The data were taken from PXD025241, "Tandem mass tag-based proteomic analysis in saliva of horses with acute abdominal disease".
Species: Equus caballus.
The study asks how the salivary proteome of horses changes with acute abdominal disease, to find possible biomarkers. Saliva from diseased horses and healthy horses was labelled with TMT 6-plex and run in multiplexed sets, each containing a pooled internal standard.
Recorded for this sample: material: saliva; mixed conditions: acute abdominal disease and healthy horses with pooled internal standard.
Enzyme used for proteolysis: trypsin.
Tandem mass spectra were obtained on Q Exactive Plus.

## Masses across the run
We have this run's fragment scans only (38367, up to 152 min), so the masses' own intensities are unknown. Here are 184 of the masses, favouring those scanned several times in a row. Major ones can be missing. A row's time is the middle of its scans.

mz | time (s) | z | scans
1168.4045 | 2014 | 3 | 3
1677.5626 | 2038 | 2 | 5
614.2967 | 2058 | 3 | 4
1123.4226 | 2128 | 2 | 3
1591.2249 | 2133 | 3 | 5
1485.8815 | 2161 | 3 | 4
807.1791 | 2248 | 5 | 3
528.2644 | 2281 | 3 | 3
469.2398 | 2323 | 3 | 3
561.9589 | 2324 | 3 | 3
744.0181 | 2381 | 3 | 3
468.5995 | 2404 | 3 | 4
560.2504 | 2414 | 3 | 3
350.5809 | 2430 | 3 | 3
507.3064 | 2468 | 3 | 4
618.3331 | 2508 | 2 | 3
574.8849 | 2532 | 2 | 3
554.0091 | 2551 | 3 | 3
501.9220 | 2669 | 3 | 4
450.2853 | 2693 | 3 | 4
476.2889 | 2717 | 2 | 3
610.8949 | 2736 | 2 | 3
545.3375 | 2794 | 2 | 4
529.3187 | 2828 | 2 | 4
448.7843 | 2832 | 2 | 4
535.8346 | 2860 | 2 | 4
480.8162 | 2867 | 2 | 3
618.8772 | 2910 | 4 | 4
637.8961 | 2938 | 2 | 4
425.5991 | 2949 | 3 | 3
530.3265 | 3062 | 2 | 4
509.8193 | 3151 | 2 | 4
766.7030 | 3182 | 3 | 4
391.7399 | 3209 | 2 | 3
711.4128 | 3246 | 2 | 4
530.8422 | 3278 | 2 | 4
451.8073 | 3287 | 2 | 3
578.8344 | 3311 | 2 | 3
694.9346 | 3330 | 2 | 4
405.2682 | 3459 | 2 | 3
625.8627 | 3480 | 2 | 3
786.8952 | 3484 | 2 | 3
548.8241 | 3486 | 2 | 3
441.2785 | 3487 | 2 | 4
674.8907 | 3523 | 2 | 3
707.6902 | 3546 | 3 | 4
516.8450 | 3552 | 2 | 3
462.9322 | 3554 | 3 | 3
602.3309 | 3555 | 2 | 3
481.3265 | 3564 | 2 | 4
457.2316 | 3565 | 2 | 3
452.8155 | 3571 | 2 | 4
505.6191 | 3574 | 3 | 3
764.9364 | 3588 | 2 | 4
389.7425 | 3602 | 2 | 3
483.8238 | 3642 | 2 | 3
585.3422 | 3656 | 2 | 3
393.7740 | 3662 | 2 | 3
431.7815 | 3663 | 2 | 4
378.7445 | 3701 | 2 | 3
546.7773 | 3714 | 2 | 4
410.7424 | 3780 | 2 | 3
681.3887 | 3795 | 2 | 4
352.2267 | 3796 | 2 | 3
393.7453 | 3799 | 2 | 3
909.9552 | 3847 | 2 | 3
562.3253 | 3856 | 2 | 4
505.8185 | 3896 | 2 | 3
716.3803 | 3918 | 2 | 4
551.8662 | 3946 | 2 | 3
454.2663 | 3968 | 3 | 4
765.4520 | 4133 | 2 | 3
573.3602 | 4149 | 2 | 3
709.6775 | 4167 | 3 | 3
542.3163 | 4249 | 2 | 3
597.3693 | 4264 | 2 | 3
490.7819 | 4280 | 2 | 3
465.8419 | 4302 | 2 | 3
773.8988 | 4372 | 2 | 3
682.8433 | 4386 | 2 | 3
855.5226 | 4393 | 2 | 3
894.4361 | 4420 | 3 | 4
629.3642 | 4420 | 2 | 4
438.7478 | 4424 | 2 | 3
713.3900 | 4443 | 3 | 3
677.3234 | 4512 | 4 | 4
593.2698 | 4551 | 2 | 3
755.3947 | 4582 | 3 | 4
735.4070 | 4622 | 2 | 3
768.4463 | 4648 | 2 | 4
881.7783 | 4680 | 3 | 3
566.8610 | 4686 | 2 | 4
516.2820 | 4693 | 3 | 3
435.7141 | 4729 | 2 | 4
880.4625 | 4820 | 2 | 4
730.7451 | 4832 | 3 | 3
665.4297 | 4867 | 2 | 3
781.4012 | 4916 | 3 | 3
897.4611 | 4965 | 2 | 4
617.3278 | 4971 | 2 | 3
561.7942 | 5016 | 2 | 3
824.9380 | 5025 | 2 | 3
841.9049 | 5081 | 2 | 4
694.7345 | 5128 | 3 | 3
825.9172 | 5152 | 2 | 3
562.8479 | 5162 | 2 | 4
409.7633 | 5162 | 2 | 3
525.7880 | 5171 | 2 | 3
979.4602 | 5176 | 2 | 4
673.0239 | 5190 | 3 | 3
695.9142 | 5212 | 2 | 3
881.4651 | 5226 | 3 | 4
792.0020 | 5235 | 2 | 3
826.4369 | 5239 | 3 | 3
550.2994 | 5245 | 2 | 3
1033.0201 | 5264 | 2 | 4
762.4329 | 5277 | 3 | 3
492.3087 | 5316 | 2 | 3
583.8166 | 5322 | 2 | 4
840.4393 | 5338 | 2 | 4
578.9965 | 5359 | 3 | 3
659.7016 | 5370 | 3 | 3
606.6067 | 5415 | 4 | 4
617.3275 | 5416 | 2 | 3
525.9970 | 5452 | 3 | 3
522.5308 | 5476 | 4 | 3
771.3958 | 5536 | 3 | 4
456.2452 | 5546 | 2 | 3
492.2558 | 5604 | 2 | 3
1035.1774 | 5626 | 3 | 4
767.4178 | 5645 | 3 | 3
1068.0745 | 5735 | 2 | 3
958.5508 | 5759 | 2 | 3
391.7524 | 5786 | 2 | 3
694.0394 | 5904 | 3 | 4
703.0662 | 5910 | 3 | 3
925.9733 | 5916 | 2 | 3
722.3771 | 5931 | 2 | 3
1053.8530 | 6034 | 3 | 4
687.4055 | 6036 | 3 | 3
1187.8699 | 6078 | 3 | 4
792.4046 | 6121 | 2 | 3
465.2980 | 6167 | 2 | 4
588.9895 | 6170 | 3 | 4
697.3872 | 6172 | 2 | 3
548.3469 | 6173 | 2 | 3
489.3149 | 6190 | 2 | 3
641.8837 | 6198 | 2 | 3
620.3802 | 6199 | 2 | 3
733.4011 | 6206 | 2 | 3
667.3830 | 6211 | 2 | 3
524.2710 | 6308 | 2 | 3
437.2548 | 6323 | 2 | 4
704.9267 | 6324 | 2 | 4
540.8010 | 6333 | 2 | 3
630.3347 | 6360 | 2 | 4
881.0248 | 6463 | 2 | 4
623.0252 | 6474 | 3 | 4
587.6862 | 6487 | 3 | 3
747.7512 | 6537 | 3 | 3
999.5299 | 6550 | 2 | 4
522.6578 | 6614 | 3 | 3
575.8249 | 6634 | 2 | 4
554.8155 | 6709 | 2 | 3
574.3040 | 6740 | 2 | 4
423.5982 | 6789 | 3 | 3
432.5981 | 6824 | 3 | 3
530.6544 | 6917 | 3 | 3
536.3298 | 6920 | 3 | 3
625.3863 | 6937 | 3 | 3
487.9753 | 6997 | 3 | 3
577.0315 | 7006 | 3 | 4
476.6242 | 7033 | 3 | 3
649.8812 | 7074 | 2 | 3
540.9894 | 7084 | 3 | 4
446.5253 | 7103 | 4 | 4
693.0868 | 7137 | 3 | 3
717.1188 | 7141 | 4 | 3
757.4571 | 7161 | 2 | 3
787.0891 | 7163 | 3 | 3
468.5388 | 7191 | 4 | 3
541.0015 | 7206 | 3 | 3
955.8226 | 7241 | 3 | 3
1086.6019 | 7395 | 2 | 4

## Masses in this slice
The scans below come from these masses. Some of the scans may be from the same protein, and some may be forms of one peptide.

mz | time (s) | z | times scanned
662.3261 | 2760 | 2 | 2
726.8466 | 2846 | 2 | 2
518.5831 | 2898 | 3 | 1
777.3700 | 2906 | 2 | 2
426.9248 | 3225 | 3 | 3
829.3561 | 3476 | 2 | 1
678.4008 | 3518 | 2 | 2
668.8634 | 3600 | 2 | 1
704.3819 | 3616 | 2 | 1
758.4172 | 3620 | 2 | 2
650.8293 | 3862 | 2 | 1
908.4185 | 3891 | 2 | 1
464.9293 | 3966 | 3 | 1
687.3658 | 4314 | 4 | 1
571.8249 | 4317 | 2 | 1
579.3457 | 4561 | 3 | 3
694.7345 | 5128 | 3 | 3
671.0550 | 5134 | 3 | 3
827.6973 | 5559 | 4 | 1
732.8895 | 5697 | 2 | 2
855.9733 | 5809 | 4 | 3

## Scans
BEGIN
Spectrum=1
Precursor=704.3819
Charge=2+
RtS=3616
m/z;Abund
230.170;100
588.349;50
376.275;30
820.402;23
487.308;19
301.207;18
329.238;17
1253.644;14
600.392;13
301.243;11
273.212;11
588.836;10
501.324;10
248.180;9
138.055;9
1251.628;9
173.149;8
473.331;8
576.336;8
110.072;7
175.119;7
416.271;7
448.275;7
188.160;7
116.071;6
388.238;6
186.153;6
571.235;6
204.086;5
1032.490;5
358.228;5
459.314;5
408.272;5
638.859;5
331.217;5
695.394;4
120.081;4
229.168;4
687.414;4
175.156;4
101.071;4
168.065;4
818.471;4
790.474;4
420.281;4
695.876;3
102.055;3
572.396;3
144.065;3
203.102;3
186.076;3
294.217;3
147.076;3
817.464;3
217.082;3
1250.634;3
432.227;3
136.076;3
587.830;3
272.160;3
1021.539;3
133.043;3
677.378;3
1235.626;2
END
Putative peptide: (tmt)-AFQEDPDK(tmt)
Confidence in the match: 95%
Protein: Albumin (ALB, P35747)
Fragment ions: 101.071 is Imm-Q; 102.055 is Imm-E; 120.081 is Imm-F; 230.170 is intact tag; 273.212 is a1; 301.207 is b1; 376.275 is y1; 420.281 is a2; 448.275 is b2; 576.336 is b3; 588.349 is y3; 820.402 is b5; 1032.490 is b7

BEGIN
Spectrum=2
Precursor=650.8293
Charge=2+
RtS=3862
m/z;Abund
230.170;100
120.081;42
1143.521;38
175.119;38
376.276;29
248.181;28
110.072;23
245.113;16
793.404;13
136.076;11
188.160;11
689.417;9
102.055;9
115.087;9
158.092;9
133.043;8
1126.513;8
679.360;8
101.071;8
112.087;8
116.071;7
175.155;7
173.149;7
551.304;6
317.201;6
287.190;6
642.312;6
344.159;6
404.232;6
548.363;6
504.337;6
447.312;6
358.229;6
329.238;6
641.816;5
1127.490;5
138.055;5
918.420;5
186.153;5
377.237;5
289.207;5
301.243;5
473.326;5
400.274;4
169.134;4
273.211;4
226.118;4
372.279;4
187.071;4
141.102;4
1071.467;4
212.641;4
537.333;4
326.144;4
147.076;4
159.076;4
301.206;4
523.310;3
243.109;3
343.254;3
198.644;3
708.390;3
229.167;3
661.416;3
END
Putative peptide: (tmt)-SSFQNFGER
Confidence in the match: 99%
Protein: Albumin (ALB, P35747)
Fragment ions: 101.071 is Imm-Q; 102.055 is Imm-E; 112.087 is Imm-R-NH3; 120.081 is Imm-F; 158.092 is y1-NH3; 175.119 is y1; 230.170 is intact tag; 289.207 is a1; 317.201 is b1; 344.159 is y3-NH3; 404.232 is b2; 523.310 is a3; 551.304 is b3; 641.816 is precursor-H2O^2+; 642.312 is precursor-NH3^2+; 679.360 is b4; 793.404 is b5

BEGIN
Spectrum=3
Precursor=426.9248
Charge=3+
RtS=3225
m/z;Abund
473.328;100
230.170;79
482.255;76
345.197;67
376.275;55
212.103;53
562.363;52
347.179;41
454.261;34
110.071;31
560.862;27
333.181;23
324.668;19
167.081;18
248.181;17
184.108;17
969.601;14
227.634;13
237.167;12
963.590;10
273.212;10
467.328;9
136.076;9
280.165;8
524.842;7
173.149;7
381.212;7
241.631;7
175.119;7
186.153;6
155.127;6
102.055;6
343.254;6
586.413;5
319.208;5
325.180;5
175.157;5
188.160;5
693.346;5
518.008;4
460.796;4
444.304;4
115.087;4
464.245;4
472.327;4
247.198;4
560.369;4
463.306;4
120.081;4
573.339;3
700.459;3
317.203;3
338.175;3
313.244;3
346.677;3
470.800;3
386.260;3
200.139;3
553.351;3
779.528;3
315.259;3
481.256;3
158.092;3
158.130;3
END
Putative peptide: (tmt)-DHPNLPK(tmt)
Confidence in the match: 99%
Protein: Albumin (ALB, P35747)
Fragment ions: 110.071 is Imm-H; 184.108 is internal-PN-CO; 212.103 is internal-PN; 230.170 is intact tag; 237.167 is y2^2+; 241.631 is b2^2+; 317.203 is a1; 338.175 is b4-H2O^2+; 345.197 is b1; 347.179 is b4^2+; 376.275 is y1; 454.261 is a2; 464.245 is b2-H2O; 473.328 is y2; 482.255 is b2; 586.413 is y3; 693.346 is b4; 700.459 is y4

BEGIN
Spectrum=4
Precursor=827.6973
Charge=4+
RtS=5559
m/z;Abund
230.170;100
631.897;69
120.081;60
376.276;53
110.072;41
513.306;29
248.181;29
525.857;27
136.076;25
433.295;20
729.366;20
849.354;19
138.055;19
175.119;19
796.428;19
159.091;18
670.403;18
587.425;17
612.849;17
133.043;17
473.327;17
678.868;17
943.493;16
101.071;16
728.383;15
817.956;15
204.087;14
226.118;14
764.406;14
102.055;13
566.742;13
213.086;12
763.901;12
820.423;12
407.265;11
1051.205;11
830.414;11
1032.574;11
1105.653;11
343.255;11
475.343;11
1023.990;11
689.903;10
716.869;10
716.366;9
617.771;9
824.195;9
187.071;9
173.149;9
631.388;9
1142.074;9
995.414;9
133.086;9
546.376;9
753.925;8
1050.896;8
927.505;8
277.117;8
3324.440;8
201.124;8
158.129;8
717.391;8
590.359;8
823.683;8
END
Putative peptide: (tmt)-K(tmt)PEPDAQC(cam)AAFQEDPDK(tmt)FLGK(tmt)
Confidence in the match: 99%
Protein: Albumin (ALB, P35747)
Fragment ions: 101.071 is Imm-Q; 102.055 is Imm-E; 120.081 is Imm-F; 133.043 is Imm-C(cam); 230.170 is intact tag; 376.276 is y1; 407.265 is b3^2+; 433.295 is y2; 513.306 is b5^2+; 525.857 is y5^2+; 546.376 is y3; 587.425 is b1; 612.849 is b7^2+; 631.897 is y7^2+; 728.383 is b9^2+; 753.925 is y9^2+; 763.901 is b10^2+; 764.406 is b10^2+ isotope; 817.956 is y10^2+; 1142.074 is y16^2+

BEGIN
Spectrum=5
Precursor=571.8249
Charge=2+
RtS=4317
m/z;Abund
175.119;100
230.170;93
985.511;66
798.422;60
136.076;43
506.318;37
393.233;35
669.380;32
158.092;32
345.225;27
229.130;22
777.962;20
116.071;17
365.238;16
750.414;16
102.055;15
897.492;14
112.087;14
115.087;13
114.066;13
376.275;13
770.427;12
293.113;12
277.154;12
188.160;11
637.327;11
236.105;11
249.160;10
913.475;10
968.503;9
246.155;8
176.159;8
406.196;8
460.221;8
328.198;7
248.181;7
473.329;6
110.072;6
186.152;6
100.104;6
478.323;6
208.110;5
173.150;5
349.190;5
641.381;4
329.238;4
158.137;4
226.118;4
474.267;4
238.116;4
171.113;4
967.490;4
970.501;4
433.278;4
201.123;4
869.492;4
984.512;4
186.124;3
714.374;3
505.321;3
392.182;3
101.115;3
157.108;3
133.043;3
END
Putative peptide: (tmt)-YLYEVAR
Confidence in the match: 90%
Protein: Albumin (ALB, P35747)
Fragment ions: 102.055 is Imm-E; 112.087 is Imm-R-NH3; 136.076 is Imm-Y; 157.108 is y1-H2O; 158.092 is y1-NH3; 171.113 is internal-VA; 175.119 is y1; 229.130 is y2-NH3; 230.170 is intact tag; 246.155 is y2; 249.160 is internal-LY-CO; 277.154 is internal-LY; 293.113 is internal-YE; 328.198 is y3-NH3; 345.225 is y3; 365.238 is a1; 392.182 is internal-YEV; 393.233 is b1; 406.196 is internal-LYE; 474.267 is y4; 478.323 is a2; 506.318 is b2; 637.327 is y5; 641.381 is a3; 669.380 is b3; 750.414 is y6; 770.427 is a4; 798.422 is b4; 869.492 is a5; 897.492 is b5

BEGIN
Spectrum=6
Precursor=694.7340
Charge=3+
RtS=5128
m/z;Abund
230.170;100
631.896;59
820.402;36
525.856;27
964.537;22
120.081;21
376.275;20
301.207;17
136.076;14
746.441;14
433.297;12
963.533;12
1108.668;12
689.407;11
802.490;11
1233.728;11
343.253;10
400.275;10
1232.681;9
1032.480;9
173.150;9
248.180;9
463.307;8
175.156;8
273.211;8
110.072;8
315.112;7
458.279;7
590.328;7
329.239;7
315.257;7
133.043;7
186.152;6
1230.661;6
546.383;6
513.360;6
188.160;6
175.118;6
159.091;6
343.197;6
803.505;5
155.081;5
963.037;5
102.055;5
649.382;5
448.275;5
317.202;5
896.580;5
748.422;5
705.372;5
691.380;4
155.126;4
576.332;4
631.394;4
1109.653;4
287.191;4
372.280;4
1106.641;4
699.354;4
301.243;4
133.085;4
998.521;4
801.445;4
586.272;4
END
Relative to scan 1, the neutral mass is about 674.43 Da heavier. Recurring here: scan 1's b1, b2, b3, b5, b7 and y1.
Putative peptide: (tmt)-AFQEDPDK(tmt)FLGK(tmt)
Confidence in the match: 99%
Protein: Albumin (ALB, P35747)
Fragment ions: 102.055 is Imm-E; 120.081 is Imm-F; 230.170 is intact tag; 273.211 is a1; 301.207 is b1; 376.275 is y1; 433.297 is y2; 448.275 is b2; 525.856 is y5^2+; 546.383 is y3; 576.332 is b3; 631.896 is y7^2+; 689.407 is y8^2+; 705.372 is b4; 820.402 is b5; 1032.480 is b7

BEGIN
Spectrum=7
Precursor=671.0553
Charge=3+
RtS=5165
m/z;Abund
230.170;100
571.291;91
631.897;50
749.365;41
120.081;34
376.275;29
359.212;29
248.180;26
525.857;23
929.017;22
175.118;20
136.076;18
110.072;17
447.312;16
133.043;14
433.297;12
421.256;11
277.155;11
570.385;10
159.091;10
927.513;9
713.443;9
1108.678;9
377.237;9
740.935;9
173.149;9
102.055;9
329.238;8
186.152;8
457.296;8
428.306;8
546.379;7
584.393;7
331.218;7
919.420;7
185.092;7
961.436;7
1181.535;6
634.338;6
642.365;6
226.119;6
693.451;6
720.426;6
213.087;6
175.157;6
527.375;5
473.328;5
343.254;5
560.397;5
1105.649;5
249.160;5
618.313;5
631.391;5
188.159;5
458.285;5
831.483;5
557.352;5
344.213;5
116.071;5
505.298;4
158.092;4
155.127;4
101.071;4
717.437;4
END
Relative to scan 6, this peptide measures about 71.04 Da lighter. Recurring here: scan 6's y1, y2, y3, y5^2+ and y7^2+. Shifted by that mass: that scan's b2 to 377.237 (b1 here), b3 to 505.298 (b2 here), b4 to 634.338 (b3 here), b5 to 749.365 (b4 here), b7 to 961.436 (b6 here).
Putative peptide: (tmt)-FQEDPDK(tmt)FLGK(tmt)
Confidence in the match: 99%
Protein: Albumin (ALB, P35747)
Fragment ions: 101.071 is Imm-Q; 102.055 is Imm-E; 120.081 is Imm-F; 230.170 is intact tag; 376.275 is y1; 377.237 is b1; 433.297 is y2; 505.298 is b2; 525.857 is y5^2+; 546.379 is y3; 631.897 is y7^2+; 634.338 is b3; 693.451 is y4; 749.365 is b4; 961.436 is b6

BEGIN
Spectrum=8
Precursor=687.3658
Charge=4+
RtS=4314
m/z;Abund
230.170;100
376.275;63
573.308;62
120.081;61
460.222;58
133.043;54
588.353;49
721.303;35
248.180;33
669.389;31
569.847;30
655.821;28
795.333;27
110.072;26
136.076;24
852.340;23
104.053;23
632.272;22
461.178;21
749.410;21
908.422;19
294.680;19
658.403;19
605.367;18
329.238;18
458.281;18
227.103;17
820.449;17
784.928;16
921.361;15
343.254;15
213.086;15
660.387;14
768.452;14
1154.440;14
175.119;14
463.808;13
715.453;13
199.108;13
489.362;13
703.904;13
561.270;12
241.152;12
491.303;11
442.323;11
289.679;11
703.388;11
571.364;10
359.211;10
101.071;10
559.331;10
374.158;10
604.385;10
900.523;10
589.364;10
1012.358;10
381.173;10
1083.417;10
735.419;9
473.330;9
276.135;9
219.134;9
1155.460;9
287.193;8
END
Putative peptide: (tmt)-LK(tmt)PEPDAQC(cam)AAFQEDPDK(tmt)
Confidence in the match: 99%
Protein: Albumin (ALB, P35747)
Fragment ions: 101.071 is Imm-Q; 120.081 is Imm-F; 133.043 is Imm-C(cam); 230.170 is intact tag; 294.680 is y3^2+; 343.254 is b1; 376.275 is y1; 463.808 is b4^2+; 491.303 is y2; 569.847 is b6^2+; 588.353 is y3; 605.367 is b7^2+; 660.387 is b8-H2O^2+; 669.389 is b8^2+; 703.388 is y4; 749.410 is b9^2+; 784.928 is b10^2+; 820.449 is b11^2+

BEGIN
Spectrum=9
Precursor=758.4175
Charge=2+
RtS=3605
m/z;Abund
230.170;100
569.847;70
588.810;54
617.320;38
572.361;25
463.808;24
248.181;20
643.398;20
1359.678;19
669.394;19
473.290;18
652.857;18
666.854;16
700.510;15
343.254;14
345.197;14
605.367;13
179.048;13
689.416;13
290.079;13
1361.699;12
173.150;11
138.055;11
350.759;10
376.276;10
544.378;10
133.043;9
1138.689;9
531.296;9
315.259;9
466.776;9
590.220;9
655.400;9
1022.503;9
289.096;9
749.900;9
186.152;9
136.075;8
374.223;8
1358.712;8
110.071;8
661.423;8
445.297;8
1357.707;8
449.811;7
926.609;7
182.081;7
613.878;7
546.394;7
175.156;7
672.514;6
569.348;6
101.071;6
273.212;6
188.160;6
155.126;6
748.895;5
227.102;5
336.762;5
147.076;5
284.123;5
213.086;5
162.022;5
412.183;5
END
Relative to scan 8, the neutral mass is about 1230.61 Da lighter. The peaks in common include that scan's b1, b4^2+, b6^2+, b7^2+ and b8^2+.
Putative peptide: (tmt)-LK(tmt)PEPDAQC(cam)
Confidence in the match: 99%
Protein: Albumin (ALB, P35747)
Fragment ions: 101.071 is Imm-Q; 133.043 is Imm-C(cam); 179.048 is y1; 230.170 is intact tag; 284.123 is internal-PDA; 289.096 is y2-H2O; 290.079 is y2-NH3; 315.259 is a1; 343.254 is b1; 412.183 is internal-PDAQ; 463.808 is b4^2+; 569.847 is b6^2+; 590.220 is y5; 605.367 is b7^2+; 669.394 is b8^2+; 672.514 is a2; 700.510 is b2; 749.900 is precursor-NH3^2+; 926.609 is b4; 1138.689 is b6

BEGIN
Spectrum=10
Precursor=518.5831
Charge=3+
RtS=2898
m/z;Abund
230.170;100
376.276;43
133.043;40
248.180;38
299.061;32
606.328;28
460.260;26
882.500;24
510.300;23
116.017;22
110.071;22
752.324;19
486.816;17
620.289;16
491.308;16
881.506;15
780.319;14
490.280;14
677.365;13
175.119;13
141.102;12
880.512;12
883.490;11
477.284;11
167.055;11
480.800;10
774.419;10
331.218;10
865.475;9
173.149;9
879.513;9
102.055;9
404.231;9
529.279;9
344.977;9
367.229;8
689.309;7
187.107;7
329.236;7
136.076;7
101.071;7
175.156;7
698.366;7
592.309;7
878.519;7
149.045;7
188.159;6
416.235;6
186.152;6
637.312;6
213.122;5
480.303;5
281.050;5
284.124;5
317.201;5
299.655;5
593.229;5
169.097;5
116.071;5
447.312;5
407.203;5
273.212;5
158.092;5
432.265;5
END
Putative peptide: (tmt)-TEC(cam)C(cam)PADDK(tmt)
Confidence in the match: 99%
Protein: Albumin (ALB, P35747)
Fragment ions: 102.055 is Imm-E; 133.043 is Imm-C(cam); 230.170 is intact tag; 284.124 is internal-PAD; 331.218 is b1; 376.276 is y1; 432.265 is a2; 460.260 is b2; 606.328 is y3; 620.289 is b3; 677.365 is y4; 752.324 is a4; 774.419 is y5; 780.319 is b4

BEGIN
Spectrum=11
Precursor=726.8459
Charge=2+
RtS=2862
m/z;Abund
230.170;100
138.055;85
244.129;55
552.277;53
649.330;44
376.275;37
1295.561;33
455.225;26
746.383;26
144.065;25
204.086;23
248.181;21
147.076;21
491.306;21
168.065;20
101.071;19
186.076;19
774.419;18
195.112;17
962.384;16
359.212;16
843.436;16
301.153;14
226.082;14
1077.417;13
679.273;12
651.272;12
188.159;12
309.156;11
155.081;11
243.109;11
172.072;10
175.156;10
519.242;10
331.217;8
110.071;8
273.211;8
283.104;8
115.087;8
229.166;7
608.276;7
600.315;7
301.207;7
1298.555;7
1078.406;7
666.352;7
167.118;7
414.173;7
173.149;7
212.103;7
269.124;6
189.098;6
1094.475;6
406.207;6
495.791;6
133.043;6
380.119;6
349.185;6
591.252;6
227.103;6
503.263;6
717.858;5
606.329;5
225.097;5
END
Relative to scan 10, the neutral mass is about 101.05 Da lighter. Recurring here: that scan's y1, y3 and y5. Moved by the same mass: that scan's b2 to 359.212 (b1 here), b3 to 519.242 (b2 here), b4 to 679.273 (b3 here).
Putative peptide: (tmt)-EC(cam)C(cam)PADDK(tmt)
Confidence in the match: 99%
Protein: Albumin (ALB, P35747)
Fragment ions: 133.043 is Imm-C(cam); 230.170 is intact tag; 331.217 is a1; 359.212 is b1; 376.275 is y1; 491.306 is y2; 519.242 is b2; 606.329 is y3; 651.272 is a3; 679.273 is b3; 774.419 is y5; 962.384 is b6; 1077.417 is b7; 1094.475 is y7

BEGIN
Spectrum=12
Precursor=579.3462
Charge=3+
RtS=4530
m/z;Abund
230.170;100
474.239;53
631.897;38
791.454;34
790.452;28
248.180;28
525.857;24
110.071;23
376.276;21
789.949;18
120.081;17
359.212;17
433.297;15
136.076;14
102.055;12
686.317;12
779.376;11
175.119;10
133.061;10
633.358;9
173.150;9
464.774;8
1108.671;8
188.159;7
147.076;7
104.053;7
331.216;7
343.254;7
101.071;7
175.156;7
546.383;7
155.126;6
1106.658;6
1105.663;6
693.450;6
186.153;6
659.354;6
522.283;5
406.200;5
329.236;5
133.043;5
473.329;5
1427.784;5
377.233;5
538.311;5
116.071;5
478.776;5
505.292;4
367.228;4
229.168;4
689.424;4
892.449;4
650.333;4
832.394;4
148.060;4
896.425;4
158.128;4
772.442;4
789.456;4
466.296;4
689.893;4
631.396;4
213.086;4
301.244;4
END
Against scan 7, this peptide measures about 275.13 Da lighter. The peaks in common include scan 7's y1, y2, y3, y4, y5^2+ and y7^2+. Shifted by that mass: scan 7's b3 to 359.212 (b1 here), b4 to 474.239 (b2 here), b6 to 686.317 (b4 here).
Putative peptide: (tmt)-EDPDK(tmt)FLGK(tmt)
Confidence in the match: 99%
Protein: Albumin (ALB, P35747)
Fragment ions: 102.055 is Imm-E; 120.081 is Imm-F; 230.170 is intact tag; 331.216 is a1; 359.212 is b1; 376.276 is y1; 433.297 is y2; 474.239 is b2; 525.857 is y5^2+; 546.383 is y3; 631.897 is y7^2+; 686.317 is b4; 693.450 is y4

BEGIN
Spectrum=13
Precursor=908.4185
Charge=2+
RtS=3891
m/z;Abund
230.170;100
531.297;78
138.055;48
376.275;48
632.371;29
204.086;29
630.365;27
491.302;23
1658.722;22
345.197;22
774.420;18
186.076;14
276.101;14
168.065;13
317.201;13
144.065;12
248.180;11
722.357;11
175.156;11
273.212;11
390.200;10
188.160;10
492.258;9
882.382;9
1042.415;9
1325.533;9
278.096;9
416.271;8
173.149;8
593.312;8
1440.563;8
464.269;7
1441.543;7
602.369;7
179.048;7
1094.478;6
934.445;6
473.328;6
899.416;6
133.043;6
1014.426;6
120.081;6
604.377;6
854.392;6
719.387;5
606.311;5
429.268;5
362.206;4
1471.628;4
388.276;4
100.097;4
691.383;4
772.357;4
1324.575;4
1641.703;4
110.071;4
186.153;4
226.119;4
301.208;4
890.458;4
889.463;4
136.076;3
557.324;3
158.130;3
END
Compared with scan 10, the neutral mass is about 262.09 Da heavier. Recurring here: scan 10's y1 and y5. Moved by the same mass: scan 10's b1 to 593.312 (b3 here), b2 to 722.357 (b4 here), b3 to 882.382 (b5 here), b4 to 1042.415 (b6 here).
Putative peptide: (tmt)-DFTEC(cam)C(cam)PADDK(tmt)
Confidence in the match: 99%
Protein: Albumin (ALB, P35747)
Fragment ions: 120.081 is Imm-F; 133.043 is Imm-C(cam); 230.170 is intact tag; 317.201 is a1; 345.197 is b1; 376.275 is y1; 464.269 is a2; 491.302 is y2; 492.258 is b2; 593.312 is b3; 722.357 is b4; 774.420 is y5; 854.392 is a5; 882.382 is b5; 899.416 is precursor-H2O^2+; 934.445 is y6; 1014.426 is a6; 1042.415 is b6; 1094.478 is y7; 1324.575 is y9; 1325.533 is b9; 1440.563 is b10; 1471.628 is y10

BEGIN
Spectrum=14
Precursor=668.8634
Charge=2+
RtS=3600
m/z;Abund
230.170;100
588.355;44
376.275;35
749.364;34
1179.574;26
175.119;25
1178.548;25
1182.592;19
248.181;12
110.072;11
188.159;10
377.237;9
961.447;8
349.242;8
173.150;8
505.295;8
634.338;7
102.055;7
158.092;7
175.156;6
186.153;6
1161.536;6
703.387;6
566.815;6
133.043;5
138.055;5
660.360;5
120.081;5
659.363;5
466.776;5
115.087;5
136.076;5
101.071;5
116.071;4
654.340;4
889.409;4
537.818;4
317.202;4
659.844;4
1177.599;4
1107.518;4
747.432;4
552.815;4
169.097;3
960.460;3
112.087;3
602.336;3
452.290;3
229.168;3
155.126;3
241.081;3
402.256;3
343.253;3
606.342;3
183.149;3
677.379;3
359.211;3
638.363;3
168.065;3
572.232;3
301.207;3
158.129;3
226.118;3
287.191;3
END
Relative to scan 1, this peptide measures about 71.04 Da lighter. Shared peaks include scan 1's y1 and y3. Shifted by that mass: scan 1's b2 to 377.237 (b1 here), b3 to 505.295 (b2 here), b5 to 749.364 (b4 here), b7 to 961.447 (b6 here).
Putative peptide: (tmt)-FQEDPDK(tmt)
Confidence in the match: 95%
Protein: Albumin (ALB, P35747)
Fragment ions: 101.071 is Imm-Q; 102.055 is Imm-E; 120.081 is Imm-F; 230.170 is intact tag; 349.242 is a1; 376.275 is y1; 377.237 is b1; 505.295 is b2; 588.355 is y3; 606.342 is a3; 634.338 is b3; 703.387 is y4; 749.364 is b4; 961.447 is b6

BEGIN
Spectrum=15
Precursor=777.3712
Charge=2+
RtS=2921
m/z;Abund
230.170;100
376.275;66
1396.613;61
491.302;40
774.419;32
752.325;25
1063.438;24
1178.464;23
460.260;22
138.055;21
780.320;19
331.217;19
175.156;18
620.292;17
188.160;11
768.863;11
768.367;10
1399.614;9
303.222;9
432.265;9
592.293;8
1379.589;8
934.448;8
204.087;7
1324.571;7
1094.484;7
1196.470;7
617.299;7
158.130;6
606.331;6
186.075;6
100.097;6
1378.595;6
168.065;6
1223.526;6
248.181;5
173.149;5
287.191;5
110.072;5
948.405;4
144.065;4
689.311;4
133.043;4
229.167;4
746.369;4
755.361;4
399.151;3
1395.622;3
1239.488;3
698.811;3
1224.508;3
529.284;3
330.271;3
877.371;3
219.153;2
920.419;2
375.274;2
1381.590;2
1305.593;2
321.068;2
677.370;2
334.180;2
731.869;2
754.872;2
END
The same neutral mass as scan 10, at another charge and at about the same time. Recurring here: scan 10's b1, b2, b3, b4, y1, y3, y4 and y5.
Putative peptide: (tmt)-TEC(cam)C(cam)PADDK(tmt)
Confidence in the match: 99%
Protein: Albumin (ALB, P35747)
Fragment ions: 133.043 is Imm-C(cam); 230.170 is intact tag; 303.222 is a1; 321.068 is internal-C(cam)C(cam); 331.217 is b1; 376.275 is y1; 399.151 is internal-PADD; 432.265 is a2; 460.260 is b2; 491.302 is y2; 592.293 is a3; 606.331 is y3; 620.292 is b3; 677.370 is y4; 752.325 is a4; 768.367 is precursor-H2O^2+; 768.863 is precursor-NH3^2+; 774.419 is y5; 780.320 is b4; 877.371 is b5; 920.419 is a6; 934.448 is y6; 948.405 is b6; 1063.438 is b7; 1094.484 is y7; 1178.464 is b8; 1223.526 is y8

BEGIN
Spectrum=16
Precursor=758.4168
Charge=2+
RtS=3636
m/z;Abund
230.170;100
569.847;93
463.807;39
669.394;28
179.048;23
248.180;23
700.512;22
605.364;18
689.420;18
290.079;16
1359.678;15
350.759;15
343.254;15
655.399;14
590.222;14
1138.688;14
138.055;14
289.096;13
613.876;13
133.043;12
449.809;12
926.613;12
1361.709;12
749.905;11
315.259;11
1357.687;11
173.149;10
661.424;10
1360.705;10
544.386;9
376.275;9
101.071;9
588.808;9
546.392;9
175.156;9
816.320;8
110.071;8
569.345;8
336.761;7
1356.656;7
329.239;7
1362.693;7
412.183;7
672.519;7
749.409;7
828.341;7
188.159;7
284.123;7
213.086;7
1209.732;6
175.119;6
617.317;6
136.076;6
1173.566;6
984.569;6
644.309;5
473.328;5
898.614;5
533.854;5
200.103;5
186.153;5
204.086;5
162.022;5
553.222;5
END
Same precursor as scan 9. Recurring here: scan 9's b4, b4^2+, b6, b6^2+, b7^2+, b8^2+, y1 and y5.
Putative peptide: (tmt)-LK(tmt)PEPDAQC(cam)
Confidence in the match: 99%
Protein: Albumin (ALB, P35747)
Fragment ions: 101.071 is Imm-Q; 133.043 is Imm-C(cam); 179.048 is y1; 200.103 is internal-AQ; 213.086 is internal-PD; 230.170 is intact tag; 284.123 is internal-PDA; 289.096 is y2-H2O; 290.079 is y2-NH3; 315.259 is a1; 343.254 is b1; 412.183 is internal-PDAQ; 463.807 is b4^2+; 569.847 is b6^2+; 590.222 is y5; 605.364 is b7^2+; 669.394 is b8^2+; 672.519 is a2; 700.512 is b2; 749.409 is precursor-H2O^2+; 749.905 is precursor-NH3^2+; 816.320 is y7; 898.614 is a4; 926.613 is b4; 1138.688 is b6; 1173.566 is y8; 1209.732 is b7

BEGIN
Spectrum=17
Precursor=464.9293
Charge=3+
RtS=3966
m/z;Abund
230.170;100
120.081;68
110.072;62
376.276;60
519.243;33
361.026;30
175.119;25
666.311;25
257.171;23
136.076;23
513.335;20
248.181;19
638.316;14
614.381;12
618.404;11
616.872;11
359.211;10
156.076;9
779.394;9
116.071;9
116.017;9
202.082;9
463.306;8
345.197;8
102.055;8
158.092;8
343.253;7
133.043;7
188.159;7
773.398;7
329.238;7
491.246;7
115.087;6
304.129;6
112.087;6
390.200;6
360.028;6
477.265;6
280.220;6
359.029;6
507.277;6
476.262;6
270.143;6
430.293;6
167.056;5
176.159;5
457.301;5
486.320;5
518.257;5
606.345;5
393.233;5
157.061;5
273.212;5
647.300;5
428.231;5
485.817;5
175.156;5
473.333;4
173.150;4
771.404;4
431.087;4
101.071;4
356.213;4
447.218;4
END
Putative peptide: (tmt)-EC(cam)FLTHK(tmt)
Confidence in the match: 99%
Protein: Albumin (ALB, P35747)
Fragment ions: 102.055 is Imm-E; 110.072 is Imm-H; 120.081 is Imm-F; 133.043 is Imm-C(cam); 230.170 is intact tag; 257.171 is y2^2+; 359.211 is b1; 376.276 is y1; 491.246 is a2; 513.335 is y2; 519.243 is b2; 614.381 is y3; 638.316 is a3; 666.311 is b3; 779.394 is b4

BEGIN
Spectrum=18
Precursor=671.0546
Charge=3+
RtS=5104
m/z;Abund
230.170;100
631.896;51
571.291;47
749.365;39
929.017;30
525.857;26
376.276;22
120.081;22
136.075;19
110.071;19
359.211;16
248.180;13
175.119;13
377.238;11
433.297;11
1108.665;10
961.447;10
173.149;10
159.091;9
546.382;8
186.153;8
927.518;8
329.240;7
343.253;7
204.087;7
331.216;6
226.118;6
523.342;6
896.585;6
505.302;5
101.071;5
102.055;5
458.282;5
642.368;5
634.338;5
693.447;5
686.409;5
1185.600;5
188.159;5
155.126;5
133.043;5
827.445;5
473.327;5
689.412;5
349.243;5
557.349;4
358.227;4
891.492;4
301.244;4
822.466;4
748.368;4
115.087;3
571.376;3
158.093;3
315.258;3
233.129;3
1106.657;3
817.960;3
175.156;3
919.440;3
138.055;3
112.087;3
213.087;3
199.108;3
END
Same precursor as scan 7. The peaks in common include scan 7's b4, b6, y1, y2, y3, y4, y5^2+ and y7^2+.
Putative peptide: (tmt)-FQEDPDK(tmt)FLGK(tmt)
Confidence in the match: 99%
Protein: Albumin (ALB, P35747)
Fragment ions: 101.071 is Imm-Q; 102.055 is Imm-E; 120.081 is Imm-F; 230.170 is intact tag; 349.243 is a1; 376.276 is y1; 377.238 is b1; 433.297 is y2; 505.302 is b2; 525.857 is y5^2+; 546.382 is y3; 631.896 is y7^2+; 634.338 is b3; 689.412 is y8^2+; 693.447 is y4; 749.365 is b4; 817.960 is y10^2+; 961.447 is b6

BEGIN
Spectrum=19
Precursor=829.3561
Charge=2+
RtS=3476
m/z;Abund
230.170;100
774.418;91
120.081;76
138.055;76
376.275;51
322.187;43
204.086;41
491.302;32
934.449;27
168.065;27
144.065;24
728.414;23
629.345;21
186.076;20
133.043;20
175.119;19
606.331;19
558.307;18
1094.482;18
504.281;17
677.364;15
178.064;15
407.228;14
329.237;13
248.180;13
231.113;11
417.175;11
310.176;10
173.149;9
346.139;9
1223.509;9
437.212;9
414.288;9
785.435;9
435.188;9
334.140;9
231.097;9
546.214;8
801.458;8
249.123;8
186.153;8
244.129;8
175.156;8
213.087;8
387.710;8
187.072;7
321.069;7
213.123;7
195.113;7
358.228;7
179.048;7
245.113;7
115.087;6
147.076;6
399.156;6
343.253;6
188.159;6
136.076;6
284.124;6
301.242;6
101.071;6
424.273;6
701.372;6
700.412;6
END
Against scan 15, the neutral mass is about 103.97 Da heavier. Recurring here: that scan's y1, y2, y3, y4, y5, y6, y7 and y8. Shifted by that mass: that scan's b1 to 435.188 (b4 here).
Putative peptide: ADFTEC(cam)C(cam)PADDK(tmt)
Confidence in the match: 99%
Protein: Albumin (ALB, P35747)
Fragment ions: 120.081 is Imm-F; 133.043 is Imm-C(cam); 187.072 is b2; 230.170 is intact tag; 284.124 is internal-PAD; 334.140 is b3; 376.275 is y1; 417.175 is b4-H2O; 435.188 is b4; 491.302 is y2; 546.214 is b5-H2O; 606.331 is y3; 677.364 is y4; 774.418 is y5; 934.449 is y6; 1094.482 is y7; 1223.509 is y8

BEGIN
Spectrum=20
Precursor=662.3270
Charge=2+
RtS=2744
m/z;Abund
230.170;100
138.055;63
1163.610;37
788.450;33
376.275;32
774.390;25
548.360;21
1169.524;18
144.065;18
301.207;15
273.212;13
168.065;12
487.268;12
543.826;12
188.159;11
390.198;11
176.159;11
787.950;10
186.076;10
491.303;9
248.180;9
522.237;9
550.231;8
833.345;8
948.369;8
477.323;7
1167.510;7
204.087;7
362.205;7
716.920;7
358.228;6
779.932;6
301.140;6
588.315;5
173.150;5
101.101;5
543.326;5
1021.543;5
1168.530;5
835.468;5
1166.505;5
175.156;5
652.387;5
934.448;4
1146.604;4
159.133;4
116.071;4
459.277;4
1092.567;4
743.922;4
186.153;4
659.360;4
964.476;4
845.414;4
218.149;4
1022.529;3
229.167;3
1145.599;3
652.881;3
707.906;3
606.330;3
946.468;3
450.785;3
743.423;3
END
Compared with scan 11, the neutral mass is about 129.04 Da lighter. The peaks in common include that scan's y1, y2 and y3. Shifted by that mass: scan 11's b2 to 390.198 (b1 here), b3 to 550.231 (b2 here), b6 to 833.345 (b5 here), b7 to 948.369 (b6 here).
Putative peptide: (tmt)-C(cam)C(cam)PADDK(tmt)
Confidence in the match: 95%
Protein: Albumin (ALB, P35747)
Fragment ions: 230.170 is intact tag; 362.205 is a1; 376.275 is y1; 390.198 is b1; 491.303 is y2; 522.237 is a2; 550.231 is b2; 588.315 is y3-H2O; 606.330 is y3; 659.360 is y4-H2O; 833.345 is b5; 934.448 is y6; 948.369 is b6

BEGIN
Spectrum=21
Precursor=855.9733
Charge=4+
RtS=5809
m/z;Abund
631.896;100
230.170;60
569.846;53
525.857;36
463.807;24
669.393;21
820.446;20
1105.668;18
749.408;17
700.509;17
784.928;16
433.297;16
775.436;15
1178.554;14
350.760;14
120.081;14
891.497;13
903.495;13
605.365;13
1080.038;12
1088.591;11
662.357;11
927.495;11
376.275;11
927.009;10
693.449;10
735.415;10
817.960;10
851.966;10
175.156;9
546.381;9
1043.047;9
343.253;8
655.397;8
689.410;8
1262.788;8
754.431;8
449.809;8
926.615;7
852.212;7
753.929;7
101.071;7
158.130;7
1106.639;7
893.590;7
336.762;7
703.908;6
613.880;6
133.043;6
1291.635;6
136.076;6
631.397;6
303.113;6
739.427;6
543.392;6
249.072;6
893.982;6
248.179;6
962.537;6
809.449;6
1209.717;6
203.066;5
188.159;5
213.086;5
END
Compared with scan 4, this peptide measures about 113.10 Da heavier. The peaks in common include scan 4's y1, y2, y3, y5^2+, y7^2+, y9^2+ and y10^2+. Moved by the same mass, divided by the ion's charge: scan 4's b3^2+ to 463.807 (b4^2+ here), b5^2+ to 569.846 (b6^2+ here), b7^2+ to 669.393 (b8^2+ here), b9^2+ to 784.928 (b10^2+ here), b10^2+ to 820.446 (b11^2+ here).
Putative peptide: (tmt)-LK(tmt)PEPDAQC(cam)AAFQEDPDK(tmt)FLGK(tmt)
Confidence in the match: 99%
Protein: Albumin (ALB, P35747)
Fragment ions: 101.071 is Imm-Q; 120.081 is Imm-F; 133.043 is Imm-C(cam); 213.086 is internal-PD; 230.170 is intact tag; 303.113 is internal-C(cam)AA; 343.253 is b1; 350.760 is b2^2+; 376.275 is y1; 433.297 is y2; 463.807 is b4^2+; 525.857 is y5^2+; 546.381 is y3; 569.846 is b6^2+; 605.365 is b7^2+; 631.896 is y7^2+; 669.393 is b8^2+; 689.410 is y8^2+; 693.449 is y4; 700.509 is b2; 749.408 is b9^2+; 753.929 is y9^2+; 754.431 is y9^2+ isotope; 784.928 is b10^2+; 809.449 is y10-NH3^2+; 817.960 is y10^2+; 820.446 is b11^2+; 891.497 is y11^2+; 893.982 is b12^2+; 926.615 is b4; 927.009 is y12^2+; 962.537 is y13^2+; 1080.038 is b15^2+; 1209.717 is b7; 1262.788 is y7

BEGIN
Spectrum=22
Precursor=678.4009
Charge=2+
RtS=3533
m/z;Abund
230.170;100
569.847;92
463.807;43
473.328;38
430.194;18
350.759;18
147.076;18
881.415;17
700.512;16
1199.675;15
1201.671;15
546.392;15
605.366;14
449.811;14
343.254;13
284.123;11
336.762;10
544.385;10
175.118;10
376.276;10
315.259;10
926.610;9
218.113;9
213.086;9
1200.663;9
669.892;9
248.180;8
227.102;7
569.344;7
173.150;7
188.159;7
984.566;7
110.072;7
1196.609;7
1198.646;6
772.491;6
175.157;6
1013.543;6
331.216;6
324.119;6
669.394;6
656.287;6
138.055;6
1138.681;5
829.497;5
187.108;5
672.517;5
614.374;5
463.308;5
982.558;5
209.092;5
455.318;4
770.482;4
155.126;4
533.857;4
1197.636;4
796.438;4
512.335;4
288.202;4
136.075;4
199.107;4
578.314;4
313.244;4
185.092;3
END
Compared with scan 16, this peptide measures about 160.03 Da lighter. The peaks in common include scan 16's b1, b2, b4, b4^2+, b6, b6^2+ and b7^2+. Shifted by that mass: that scan's y5 to 430.194 (y4 here), y7 to 656.287 (y6 here), y8 to 1013.543 (y7 here).
Putative peptide: (tmt)-LK(tmt)PEPDAQ
Confidence in the match: 95%
Protein: Albumin (ALB, P35747)
Fragment ions: 147.076 is y1; 218.113 is y2; 230.170 is intact tag; 284.123 is internal-PDA; 315.259 is a1; 343.254 is b1; 430.194 is y4; 463.807 is b4^2+; 512.335 is b5^2+; 569.847 is b6^2+; 605.366 is b7^2+; 656.287 is y6; 669.394 is precursor-H2O^2+; 669.892 is precursor-NH3^2+; 672.517 is a2; 700.512 is b2; 926.610 is b4; 1013.543 is y7; 1138.681 is b6

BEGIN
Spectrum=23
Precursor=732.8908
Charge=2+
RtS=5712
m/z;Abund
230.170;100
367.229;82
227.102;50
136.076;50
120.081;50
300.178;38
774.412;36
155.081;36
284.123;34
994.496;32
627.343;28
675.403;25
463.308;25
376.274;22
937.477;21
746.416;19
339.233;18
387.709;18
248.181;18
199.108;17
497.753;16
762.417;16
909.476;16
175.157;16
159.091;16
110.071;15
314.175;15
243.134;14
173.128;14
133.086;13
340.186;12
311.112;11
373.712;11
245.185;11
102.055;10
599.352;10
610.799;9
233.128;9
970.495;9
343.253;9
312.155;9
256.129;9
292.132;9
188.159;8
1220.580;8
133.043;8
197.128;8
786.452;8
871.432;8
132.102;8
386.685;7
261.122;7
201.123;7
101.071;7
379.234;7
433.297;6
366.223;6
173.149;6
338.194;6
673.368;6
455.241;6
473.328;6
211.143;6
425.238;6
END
Putative peptide: (tmt)-HPYFYGPELL
Confidence in the match: 99%
Protein: Albumin (ALB, P35747)
Fragment ions: 102.055 is Imm-E; 110.071 is Imm-H; 120.081 is Imm-F; 132.102 is y1; 136.076 is Imm-Y; 230.170 is intact tag; 245.185 is y2; 284.123 is internal-GPE; 339.233 is a1; 340.186 is internal-PEL; 367.229 is b1; 497.753 is b6^2+; 599.352 is a3; 610.799 is b8^2+; 627.343 is b3; 746.416 is a4; 774.412 is b4; 909.476 is a5; 937.477 is b5; 994.496 is b6; 1220.580 is b8

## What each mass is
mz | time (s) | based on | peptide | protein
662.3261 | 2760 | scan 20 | (tmt)-C(cam)C(cam)PADDK(tmt) | ALB
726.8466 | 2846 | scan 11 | (tmt)-EC(cam)C(cam)PADDK(tmt) | ALB
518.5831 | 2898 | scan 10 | (tmt)-TEC(cam)C(cam)PADDK(tmt) | ALB
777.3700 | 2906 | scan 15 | (tmt)-TEC(cam)C(cam)PADDK(tmt) | ALB
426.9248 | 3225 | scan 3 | (tmt)-DHPNLPK(tmt) | ALB
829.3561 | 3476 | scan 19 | ADFTEC(cam)C(cam)PADDK(tmt) | ALB
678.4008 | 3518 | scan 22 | (tmt)-LK(tmt)PEPDAQ | ALB
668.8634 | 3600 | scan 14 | (tmt)-FQEDPDK(tmt) | ALB
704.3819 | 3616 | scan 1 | (tmt)-AFQEDPDK(tmt) | ALB
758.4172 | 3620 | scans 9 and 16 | (tmt)-LK(tmt)PEPDAQC(cam) | ALB
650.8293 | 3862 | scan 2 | (tmt)-SSFQNFGER | ALB
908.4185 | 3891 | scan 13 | (tmt)-DFTEC(cam)C(cam)PADDK(tmt) | ALB
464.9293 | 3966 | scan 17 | (tmt)-EC(cam)FLTHK(tmt) | ALB
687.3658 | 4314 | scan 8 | (tmt)-LK(tmt)PEPDAQC(cam)AAFQEDPDK(tmt) | ALB
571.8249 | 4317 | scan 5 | (tmt)-YLYEVAR | ALB
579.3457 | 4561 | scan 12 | (tmt)-EDPDK(tmt)FLGK(tmt) | ALB
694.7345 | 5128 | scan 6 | (tmt)-AFQEDPDK(tmt)FLGK(tmt) | ALB
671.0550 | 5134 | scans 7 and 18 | (tmt)-FQEDPDK(tmt)FLGK(tmt) | ALB
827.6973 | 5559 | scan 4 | (tmt)-K(tmt)PEPDAQC(cam)AAFQEDPDK(tmt)FLGK(tmt) | ALB
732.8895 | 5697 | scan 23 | (tmt)-HPYFYGPELL | ALB
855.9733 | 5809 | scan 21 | (tmt)-LK(tmt)PEPDAQC(cam)AAFQEDPDK(tmt)FLGK(tmt) | ALB

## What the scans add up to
- Scans 1, 2, 3, 4, 5, 6, 7, 8, 9, 10, 11, 12, 13, 14, 15, 16, 17, 18, 19, 20, 21, 22 and 23: 20 peptides of Albumin (ALB, P35747). These scans cover residues 124-130, 132-167, 169-178, 186-197 and 224-232 of its 607 residues.